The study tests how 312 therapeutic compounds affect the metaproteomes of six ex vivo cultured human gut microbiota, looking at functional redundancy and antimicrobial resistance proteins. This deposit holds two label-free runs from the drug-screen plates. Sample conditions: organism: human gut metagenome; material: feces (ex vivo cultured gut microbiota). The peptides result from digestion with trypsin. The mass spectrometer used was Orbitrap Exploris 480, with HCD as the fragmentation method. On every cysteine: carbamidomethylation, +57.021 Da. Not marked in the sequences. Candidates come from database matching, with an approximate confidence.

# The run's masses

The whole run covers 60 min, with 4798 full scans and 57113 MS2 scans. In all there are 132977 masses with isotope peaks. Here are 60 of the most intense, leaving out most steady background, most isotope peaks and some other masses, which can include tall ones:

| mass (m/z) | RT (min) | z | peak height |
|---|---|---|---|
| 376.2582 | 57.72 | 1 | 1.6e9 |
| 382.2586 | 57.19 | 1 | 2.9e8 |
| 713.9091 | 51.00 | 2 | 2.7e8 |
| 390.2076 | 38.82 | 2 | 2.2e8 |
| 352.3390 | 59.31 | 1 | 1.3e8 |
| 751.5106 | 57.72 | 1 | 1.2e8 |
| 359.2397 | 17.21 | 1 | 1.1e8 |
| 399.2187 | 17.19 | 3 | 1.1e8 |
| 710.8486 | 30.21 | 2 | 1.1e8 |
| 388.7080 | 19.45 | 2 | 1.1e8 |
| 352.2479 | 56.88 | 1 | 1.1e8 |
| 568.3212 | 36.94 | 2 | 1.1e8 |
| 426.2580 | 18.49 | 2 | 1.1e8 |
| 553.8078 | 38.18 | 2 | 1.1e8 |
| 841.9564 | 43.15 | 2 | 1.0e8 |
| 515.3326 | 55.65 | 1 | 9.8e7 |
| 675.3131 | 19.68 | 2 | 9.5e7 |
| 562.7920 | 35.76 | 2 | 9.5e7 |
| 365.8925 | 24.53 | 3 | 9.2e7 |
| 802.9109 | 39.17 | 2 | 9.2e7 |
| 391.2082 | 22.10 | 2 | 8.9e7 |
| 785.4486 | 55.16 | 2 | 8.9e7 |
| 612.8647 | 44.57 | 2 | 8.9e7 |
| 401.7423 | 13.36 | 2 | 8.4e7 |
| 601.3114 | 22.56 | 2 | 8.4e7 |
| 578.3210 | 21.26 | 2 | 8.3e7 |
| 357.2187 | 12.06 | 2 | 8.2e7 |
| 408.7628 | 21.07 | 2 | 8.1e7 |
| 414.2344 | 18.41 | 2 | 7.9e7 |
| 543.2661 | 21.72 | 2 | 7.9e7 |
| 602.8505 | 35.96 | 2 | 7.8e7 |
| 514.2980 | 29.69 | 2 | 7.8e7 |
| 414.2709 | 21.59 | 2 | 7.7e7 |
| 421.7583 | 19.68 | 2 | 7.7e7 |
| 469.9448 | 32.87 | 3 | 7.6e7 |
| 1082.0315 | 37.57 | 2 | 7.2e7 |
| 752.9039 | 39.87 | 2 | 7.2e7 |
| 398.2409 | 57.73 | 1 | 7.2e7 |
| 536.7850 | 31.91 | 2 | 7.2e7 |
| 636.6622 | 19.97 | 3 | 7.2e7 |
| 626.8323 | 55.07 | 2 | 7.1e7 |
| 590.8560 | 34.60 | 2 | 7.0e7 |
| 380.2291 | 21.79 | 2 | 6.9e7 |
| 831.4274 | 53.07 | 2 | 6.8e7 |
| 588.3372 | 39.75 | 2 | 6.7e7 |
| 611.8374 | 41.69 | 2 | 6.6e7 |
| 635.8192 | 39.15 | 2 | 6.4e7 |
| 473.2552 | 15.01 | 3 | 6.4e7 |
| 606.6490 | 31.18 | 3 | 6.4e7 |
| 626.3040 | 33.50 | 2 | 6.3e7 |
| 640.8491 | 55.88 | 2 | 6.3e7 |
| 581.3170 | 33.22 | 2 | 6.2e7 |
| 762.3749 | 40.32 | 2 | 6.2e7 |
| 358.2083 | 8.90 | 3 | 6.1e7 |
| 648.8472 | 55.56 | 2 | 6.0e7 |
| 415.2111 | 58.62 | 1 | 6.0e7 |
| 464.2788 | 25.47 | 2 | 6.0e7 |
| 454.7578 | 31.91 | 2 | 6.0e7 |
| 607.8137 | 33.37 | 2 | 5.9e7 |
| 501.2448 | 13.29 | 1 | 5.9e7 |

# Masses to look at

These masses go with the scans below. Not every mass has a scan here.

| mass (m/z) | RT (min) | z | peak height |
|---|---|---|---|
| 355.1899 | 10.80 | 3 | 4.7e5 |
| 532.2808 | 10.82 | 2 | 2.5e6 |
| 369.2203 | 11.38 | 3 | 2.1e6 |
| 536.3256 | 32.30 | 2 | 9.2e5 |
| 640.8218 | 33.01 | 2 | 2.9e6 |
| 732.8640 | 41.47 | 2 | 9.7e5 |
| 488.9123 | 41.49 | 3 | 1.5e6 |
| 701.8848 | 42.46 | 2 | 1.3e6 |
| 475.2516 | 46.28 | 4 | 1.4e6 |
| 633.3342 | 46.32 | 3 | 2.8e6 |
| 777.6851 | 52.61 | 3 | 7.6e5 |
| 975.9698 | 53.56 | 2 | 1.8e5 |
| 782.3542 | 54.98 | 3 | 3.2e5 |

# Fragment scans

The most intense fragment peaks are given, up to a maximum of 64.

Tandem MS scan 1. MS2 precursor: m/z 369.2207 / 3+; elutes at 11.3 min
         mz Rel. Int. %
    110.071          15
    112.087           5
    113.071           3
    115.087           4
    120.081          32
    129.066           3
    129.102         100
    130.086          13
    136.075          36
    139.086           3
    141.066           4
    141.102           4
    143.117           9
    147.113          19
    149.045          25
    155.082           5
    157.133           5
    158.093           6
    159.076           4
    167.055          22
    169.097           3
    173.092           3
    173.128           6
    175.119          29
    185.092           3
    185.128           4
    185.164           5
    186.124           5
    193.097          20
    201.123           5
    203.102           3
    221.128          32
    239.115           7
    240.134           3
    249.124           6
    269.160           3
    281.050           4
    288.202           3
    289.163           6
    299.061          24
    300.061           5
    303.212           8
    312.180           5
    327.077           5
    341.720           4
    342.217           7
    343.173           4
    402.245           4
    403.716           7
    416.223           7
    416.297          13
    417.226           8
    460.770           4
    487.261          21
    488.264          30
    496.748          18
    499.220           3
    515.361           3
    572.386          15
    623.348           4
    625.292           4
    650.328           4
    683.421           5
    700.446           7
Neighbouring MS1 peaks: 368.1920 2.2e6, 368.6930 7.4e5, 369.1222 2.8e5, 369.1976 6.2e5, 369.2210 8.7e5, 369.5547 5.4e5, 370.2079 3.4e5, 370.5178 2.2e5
First choice: GKGYQGVIKR, 0.99
Labelled peaks: imm R-NH3 112.087, b3-H2O^2+ 113.071, imm Y 136.075, y1-NH3 158.093, b2-NH3 169.097, y1 175.119, b2 186.124, y2 303.212, y3 416.297, y8^2+ 460.770, y4 515.361, y5 572.386, y6-NH3 683.421, y6 700.446

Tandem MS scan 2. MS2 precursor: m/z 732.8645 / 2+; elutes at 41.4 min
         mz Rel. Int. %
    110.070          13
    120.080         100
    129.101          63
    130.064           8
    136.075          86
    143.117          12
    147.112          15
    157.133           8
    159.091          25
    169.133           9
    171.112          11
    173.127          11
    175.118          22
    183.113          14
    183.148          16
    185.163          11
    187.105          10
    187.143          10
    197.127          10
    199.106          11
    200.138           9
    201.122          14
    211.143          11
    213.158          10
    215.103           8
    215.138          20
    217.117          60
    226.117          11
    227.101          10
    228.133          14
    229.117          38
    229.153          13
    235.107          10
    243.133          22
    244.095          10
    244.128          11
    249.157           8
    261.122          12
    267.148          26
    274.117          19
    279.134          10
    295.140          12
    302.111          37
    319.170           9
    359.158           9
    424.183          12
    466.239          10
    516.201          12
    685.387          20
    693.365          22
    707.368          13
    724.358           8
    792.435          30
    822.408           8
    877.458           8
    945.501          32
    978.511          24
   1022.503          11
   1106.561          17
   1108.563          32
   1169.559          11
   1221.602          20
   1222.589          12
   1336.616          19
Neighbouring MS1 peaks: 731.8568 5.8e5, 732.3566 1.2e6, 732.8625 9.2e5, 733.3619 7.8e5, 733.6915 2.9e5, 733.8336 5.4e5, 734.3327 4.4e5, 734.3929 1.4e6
First choice: KDDQWVNIFGSR, 0.99
Labelled peaks: imm F 120.080, imm W 159.091, y1 175.118, b2-H2O 226.117, b2-NH3 227.101, b2 244.128, y3 319.170, b3 359.158, y4 466.239, y6 693.365, precursor-NH3^2+ 724.358, y7 792.435, y8 978.511, y9 1106.561, y10 1221.602, y11 1336.616

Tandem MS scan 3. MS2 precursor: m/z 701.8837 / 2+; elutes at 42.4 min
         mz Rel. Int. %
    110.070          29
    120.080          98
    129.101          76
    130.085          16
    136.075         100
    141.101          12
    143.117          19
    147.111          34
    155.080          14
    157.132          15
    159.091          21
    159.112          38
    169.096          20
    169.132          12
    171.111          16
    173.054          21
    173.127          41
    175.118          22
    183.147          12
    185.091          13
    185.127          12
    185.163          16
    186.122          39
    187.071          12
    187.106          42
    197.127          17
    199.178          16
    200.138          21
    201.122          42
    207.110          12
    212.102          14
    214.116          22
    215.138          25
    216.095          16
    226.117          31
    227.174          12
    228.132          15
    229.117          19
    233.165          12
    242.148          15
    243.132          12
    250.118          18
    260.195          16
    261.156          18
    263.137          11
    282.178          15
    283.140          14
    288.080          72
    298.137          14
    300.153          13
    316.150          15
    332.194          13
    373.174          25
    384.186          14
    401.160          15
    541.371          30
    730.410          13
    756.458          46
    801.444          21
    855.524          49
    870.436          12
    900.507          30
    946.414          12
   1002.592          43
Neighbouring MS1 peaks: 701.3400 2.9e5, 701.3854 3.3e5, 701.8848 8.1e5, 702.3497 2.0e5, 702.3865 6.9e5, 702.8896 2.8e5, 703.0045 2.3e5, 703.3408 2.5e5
First choice: GDDLFVTNPAILK, 0.99
Labelled peaks: imm F 120.080, y1-H2O 129.101, y1-NH3 130.085, y1 147.111, b2 173.054, y2 260.195, int(PAI) 282.178, int(NPA) 283.140, b3 288.080, int(TNPA) 384.186, b4 401.160, y5 541.371, y7 756.458, y8 855.524, y9 1002.592

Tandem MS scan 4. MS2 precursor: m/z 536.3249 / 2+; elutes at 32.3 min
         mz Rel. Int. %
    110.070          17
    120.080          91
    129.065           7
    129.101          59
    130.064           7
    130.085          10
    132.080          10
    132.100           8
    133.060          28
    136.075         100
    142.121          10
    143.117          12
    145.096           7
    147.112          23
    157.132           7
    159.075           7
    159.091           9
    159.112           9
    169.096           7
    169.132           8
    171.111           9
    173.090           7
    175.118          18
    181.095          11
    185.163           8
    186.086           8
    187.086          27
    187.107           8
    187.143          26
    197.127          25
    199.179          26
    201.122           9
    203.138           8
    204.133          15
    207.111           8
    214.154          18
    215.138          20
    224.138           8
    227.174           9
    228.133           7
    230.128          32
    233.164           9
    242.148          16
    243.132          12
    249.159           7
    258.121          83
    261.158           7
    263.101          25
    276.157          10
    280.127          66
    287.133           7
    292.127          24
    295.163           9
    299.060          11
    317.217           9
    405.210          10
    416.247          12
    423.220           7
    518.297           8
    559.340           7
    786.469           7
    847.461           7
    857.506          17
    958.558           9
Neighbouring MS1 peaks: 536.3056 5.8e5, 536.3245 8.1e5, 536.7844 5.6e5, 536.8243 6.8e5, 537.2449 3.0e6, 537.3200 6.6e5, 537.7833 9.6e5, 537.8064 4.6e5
First choice: LTANIEIIGK, 0.99
Labelled peaks: y1-H2O 129.101, y1-NH3 130.085, y1 147.112, y2-NH3 187.107, a2 187.143, b2-H2O 197.127, y2 204.133, b2 215.138, y3 317.217, y5 559.340, y7 786.469, y8 857.506, y9 958.558

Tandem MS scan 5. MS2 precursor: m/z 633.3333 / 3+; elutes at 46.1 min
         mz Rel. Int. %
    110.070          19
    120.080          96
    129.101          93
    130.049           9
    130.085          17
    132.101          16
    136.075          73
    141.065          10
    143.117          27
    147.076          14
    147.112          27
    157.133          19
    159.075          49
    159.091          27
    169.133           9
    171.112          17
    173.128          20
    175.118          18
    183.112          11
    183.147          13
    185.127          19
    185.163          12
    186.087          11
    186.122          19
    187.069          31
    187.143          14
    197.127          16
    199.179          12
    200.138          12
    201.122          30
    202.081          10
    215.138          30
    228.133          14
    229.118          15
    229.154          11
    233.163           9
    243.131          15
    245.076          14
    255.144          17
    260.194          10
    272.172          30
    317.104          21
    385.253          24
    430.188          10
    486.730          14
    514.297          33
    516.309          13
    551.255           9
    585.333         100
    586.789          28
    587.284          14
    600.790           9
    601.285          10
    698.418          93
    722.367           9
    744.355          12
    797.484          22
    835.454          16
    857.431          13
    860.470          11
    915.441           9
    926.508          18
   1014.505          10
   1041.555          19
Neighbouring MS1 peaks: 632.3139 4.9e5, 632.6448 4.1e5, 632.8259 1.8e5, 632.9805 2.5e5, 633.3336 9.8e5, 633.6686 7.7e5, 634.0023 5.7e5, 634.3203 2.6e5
First choice: DAGKEDKLDEVLAEIPR, 0.99
Labelled peaks: a2 159.075, y1 175.118, b2 187.069, y2-NH3 255.144, y2 272.172, y3 385.253, b9^2+ 486.730, y4 514.297, b10^2+ 551.255, y5 585.333, b11^2+ 600.790, y6 698.418, b7 744.355, y7 797.484, b8 857.431, y9 1041.555

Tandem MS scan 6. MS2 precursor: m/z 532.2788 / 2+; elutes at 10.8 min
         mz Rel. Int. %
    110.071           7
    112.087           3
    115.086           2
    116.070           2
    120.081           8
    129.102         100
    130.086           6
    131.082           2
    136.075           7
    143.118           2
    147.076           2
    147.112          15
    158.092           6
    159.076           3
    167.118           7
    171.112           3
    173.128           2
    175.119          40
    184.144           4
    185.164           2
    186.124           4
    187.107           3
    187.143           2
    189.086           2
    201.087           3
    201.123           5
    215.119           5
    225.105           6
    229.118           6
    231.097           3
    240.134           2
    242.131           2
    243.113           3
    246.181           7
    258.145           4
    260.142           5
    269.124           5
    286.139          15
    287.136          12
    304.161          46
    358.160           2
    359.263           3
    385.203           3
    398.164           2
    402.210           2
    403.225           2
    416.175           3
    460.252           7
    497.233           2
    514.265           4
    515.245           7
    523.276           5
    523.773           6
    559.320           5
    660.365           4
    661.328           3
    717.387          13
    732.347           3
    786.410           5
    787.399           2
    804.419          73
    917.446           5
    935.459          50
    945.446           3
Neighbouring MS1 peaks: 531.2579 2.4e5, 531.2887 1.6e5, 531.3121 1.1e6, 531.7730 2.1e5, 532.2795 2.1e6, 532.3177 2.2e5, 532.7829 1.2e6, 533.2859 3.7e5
First choice: KMSGTVGVER, 0.99
Labelled peaks: imm R-NH3 112.087, int(GT-CO) 131.082, y1-NH3 158.092, int(GT) 159.076, int(TV-CO) 173.128, y1 175.119, int(TV) 201.123, int(VE) 229.118, int(GTV-H2O) 240.134, b2-H2O 242.131, b2-NH3 243.113, int(GTV) 258.145, b2 260.142, int(GVE) 286.139, y2-NH3 287.136, y2 304.161, y3 403.225, y4 460.252, precursor-H2O^2+ 523.276, precursor-NH3^2+ 523.773, y5 559.320, y6 660.365, b7 661.328, y7 717.387, y8-H2O 786.410, y8-NH3 787.399, y8 804.419, y9-H2O 917.446, y9 935.459

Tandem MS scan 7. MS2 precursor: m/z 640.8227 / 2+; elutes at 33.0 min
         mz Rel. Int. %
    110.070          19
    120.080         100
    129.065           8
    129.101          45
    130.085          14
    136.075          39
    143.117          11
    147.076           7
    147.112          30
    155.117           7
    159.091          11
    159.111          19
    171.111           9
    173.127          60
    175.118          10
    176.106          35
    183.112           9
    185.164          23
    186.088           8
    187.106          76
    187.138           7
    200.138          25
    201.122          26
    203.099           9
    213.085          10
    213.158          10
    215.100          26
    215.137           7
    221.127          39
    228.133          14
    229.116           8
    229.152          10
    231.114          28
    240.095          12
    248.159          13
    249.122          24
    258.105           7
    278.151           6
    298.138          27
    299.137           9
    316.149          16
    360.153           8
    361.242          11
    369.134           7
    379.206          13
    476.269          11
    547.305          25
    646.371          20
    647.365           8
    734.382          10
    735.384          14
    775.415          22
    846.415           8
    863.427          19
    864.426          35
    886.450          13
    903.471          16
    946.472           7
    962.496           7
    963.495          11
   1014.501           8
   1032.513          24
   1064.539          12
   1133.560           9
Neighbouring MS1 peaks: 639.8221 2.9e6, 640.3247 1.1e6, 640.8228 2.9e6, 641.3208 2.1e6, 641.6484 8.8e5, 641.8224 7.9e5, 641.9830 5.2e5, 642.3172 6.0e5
First choice: FTEQEVADLTK, 0.99
Labelled peaks: imm F 120.080, y1-H2O 129.101, y1-NH3 130.085, y1 147.112, a2 221.127, b2-H2O 231.114, y2 248.159, b2 249.122, b3-H2O 360.153, y3 361.242, y7-H2O^2+ 379.206, y4 476.269, y5 547.305, y6 646.371, y7 775.415, y8-NH3 886.450, y8 903.471, y9-H2O 1014.501, y9 1032.513, y10 1133.560

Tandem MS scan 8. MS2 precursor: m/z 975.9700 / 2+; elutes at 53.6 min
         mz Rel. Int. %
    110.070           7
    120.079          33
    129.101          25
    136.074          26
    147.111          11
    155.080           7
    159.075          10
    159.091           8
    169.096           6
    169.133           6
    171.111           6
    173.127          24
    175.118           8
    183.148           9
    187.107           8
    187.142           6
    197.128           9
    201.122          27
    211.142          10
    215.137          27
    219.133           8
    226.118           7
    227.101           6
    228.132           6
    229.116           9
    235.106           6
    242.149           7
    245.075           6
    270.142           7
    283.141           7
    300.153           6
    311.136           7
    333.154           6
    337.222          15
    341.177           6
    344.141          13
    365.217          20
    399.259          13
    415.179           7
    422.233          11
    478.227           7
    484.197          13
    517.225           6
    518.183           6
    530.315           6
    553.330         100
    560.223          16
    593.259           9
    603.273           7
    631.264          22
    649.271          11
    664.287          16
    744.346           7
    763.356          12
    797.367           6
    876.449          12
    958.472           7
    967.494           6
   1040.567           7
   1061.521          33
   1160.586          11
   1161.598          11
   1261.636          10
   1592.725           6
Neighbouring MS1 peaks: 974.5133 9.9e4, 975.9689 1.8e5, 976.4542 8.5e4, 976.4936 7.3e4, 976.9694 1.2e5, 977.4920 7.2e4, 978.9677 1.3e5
First choice: SISASDETVGQLVADAMEK, 0.99
Labelled peaks: y1-H2O 129.101, y1 147.111, a2 173.127, b2 201.122, b3-H2O 270.142, b4-H2O 341.177, y4 478.227, y5 593.259, y6 664.287, y14-H2O^2+ 744.346, y7 763.356, y8 876.449, y10 1061.521, y11 1160.586, y11 M+1 1161.598, y12 1261.636, y15 1592.725

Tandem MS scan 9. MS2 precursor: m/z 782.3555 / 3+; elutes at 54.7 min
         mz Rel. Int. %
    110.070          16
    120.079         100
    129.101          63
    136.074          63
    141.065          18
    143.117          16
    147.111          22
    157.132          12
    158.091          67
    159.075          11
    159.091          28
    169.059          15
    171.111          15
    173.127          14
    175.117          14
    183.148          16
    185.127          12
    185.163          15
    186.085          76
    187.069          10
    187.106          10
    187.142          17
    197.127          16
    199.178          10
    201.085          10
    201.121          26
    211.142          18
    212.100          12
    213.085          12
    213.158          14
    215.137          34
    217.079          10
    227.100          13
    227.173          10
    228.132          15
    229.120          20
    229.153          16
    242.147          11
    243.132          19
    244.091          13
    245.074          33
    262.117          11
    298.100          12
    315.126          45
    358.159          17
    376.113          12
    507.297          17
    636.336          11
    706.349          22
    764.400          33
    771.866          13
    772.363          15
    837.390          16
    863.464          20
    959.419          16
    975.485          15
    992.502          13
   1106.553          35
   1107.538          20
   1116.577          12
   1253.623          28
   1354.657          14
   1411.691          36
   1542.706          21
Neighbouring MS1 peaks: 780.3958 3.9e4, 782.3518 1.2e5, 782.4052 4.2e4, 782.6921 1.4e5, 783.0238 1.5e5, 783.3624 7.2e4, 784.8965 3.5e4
First choice: no confident match

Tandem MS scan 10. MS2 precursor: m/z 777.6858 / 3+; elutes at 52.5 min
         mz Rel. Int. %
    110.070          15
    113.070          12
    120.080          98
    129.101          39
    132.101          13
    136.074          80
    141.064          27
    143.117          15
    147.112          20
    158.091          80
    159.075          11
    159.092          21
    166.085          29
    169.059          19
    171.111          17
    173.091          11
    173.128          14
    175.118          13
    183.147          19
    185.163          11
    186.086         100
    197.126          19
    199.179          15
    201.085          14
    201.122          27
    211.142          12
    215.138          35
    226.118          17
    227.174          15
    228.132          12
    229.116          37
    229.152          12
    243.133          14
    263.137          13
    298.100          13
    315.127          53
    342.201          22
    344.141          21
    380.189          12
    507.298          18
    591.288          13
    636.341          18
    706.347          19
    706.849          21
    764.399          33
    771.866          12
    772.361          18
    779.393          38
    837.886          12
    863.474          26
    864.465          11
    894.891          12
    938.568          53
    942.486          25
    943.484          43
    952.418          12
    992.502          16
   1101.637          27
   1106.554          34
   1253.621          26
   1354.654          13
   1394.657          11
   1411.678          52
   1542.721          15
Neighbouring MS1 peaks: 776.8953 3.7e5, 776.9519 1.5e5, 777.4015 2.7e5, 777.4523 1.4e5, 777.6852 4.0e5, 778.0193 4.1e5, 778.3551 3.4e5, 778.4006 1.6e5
First choice: NAELDDMMGTFNEVQEGFRK, 0.99
Labelled peaks: imm F 120.080, y1-H2O 129.101, int(GT-H2O) 141.064, y1 147.112, a2 158.091, int(GT) 159.075, b2-NH3 169.059, int(AE-CO) 173.091, b2 186.086, int(AE) 201.085, int(LD-CO) 201.122, int(EL-CO) 215.138, int(VQ) 228.132, int(LD) 229.116, int(EL) 243.133, b3-NH3 298.100, b3 315.127, int(LDD) 344.141, y4 507.298, y5 636.341, y12^2+ 706.347, y12^2+ M+1 706.849, y6 764.399, y13^2+ 771.866, y13^2+ M+1 772.361, y7 863.474, y15^2+ 894.891, y16^2+ 952.418, y8 992.502, y9 1106.554, y10 1253.621, y11 1354.654, y12-NH3 1394.657, y12 1411.678, y13 1542.721

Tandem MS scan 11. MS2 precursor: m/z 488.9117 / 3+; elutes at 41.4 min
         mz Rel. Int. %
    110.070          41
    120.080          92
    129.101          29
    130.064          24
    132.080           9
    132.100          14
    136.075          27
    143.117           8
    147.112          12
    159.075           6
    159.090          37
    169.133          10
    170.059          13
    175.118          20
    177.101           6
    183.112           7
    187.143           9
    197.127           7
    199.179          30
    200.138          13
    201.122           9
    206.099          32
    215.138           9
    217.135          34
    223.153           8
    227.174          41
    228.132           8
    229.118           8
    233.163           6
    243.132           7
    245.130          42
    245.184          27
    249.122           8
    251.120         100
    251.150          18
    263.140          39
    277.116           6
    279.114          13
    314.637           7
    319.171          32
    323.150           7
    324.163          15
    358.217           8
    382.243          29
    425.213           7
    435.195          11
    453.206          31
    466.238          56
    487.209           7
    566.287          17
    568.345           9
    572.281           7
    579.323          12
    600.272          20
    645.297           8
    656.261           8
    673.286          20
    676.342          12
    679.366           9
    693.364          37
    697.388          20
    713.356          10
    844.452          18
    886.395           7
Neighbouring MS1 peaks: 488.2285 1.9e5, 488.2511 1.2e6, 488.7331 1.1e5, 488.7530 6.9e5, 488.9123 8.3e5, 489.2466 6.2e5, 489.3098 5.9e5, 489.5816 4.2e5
The same neutral mass as scan 2, at another charge and at about the same time. The peaks in common include that scan's y1, y3, y4 and y6.
First choice: KDDQWVNIFGSR, 0.99
Labelled peaks: imm F 120.080, imm W 159.090, y1 175.118, y3 319.171, b7-NH3^2+ 435.195, y4 466.238, b4 487.209, y5 579.323, a5 645.297, b5-NH3 656.261, b5 673.286, y6-NH3 676.342, y6 693.364, b7 886.395

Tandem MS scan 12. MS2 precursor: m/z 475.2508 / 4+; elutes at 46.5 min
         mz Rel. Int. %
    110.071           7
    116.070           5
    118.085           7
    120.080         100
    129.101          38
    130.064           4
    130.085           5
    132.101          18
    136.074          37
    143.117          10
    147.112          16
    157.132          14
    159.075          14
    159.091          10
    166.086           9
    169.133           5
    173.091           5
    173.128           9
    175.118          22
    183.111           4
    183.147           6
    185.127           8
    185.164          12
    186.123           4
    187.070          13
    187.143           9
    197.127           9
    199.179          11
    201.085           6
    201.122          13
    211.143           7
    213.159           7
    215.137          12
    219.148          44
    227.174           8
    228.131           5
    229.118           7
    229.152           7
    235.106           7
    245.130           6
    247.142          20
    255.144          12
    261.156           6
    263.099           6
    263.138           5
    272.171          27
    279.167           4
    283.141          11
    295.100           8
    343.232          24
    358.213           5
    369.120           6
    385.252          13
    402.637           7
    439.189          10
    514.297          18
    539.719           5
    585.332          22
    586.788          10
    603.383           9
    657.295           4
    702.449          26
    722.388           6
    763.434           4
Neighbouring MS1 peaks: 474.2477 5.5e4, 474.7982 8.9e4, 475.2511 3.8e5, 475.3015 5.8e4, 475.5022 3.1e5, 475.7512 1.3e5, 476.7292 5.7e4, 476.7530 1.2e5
Same neutral mass as scan 5, in a different charge state and at about the same time. Recurring here: scan 5's b2, y1, y2, y3, y4 and y5.
First choice: DAGKEDKLDEVLAEIPR, 0.90
Labelled peaks: a2 159.075, y1 175.118, b2 187.070, y2-NH3 255.144, y2 272.171, y3 385.252, y4 514.297, y5 585.332

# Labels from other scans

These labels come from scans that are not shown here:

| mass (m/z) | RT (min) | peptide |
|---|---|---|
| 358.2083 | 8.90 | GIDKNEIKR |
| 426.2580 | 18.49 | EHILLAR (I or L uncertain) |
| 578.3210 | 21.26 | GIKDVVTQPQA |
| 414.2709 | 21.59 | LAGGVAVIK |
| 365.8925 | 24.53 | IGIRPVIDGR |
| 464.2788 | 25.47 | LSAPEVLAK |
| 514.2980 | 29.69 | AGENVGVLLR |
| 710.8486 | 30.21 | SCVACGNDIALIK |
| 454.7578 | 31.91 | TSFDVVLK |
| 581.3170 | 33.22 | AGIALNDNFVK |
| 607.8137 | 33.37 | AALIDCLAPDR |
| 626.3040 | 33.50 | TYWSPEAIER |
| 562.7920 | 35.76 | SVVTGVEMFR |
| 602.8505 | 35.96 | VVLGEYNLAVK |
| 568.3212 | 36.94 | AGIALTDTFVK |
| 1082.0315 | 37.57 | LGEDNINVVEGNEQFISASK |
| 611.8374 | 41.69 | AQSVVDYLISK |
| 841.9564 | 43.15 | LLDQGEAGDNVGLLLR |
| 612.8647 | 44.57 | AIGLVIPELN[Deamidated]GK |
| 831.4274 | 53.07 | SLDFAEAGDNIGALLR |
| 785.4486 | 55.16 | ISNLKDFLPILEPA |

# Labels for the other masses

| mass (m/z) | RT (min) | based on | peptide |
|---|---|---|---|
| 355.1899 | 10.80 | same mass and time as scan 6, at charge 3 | KMSGTVGVER |
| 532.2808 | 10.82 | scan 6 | KMSGTVGVER |
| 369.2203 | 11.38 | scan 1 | GKGYQGVIKR |
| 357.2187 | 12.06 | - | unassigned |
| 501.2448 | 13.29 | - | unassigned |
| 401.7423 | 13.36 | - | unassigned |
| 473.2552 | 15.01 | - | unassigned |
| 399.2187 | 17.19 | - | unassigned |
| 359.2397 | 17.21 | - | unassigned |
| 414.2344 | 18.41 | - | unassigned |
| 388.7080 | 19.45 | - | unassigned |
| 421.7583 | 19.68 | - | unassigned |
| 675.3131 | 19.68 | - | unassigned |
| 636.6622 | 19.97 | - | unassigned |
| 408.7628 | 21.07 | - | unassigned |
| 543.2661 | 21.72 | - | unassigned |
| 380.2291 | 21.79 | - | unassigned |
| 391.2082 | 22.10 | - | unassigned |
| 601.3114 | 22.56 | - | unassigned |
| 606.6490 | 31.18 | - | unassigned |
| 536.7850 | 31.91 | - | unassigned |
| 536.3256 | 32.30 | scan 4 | LTANIEIIGK |
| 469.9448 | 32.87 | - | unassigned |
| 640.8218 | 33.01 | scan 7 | FTEQEVADLTK |
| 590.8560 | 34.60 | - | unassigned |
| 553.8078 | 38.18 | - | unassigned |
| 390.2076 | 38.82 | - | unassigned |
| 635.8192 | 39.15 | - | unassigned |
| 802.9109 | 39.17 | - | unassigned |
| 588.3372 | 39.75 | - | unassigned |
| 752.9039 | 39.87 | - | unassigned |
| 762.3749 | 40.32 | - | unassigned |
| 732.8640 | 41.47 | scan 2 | KDDQWVNIFGSR |
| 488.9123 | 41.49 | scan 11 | KDDQWVNIFGSR |
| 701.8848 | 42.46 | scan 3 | GDDLFVTNPAILK |
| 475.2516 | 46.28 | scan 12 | DAGKEDKLDEVLAEIPR |
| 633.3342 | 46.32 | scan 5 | DAGKEDKLDEVLAEIPR |
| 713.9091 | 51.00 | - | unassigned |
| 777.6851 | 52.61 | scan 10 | NAELDDMMGTFNEVQEGFRK |
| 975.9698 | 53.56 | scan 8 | SISASDETVGQLVADAMEK |
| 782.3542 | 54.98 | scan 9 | unassigned |
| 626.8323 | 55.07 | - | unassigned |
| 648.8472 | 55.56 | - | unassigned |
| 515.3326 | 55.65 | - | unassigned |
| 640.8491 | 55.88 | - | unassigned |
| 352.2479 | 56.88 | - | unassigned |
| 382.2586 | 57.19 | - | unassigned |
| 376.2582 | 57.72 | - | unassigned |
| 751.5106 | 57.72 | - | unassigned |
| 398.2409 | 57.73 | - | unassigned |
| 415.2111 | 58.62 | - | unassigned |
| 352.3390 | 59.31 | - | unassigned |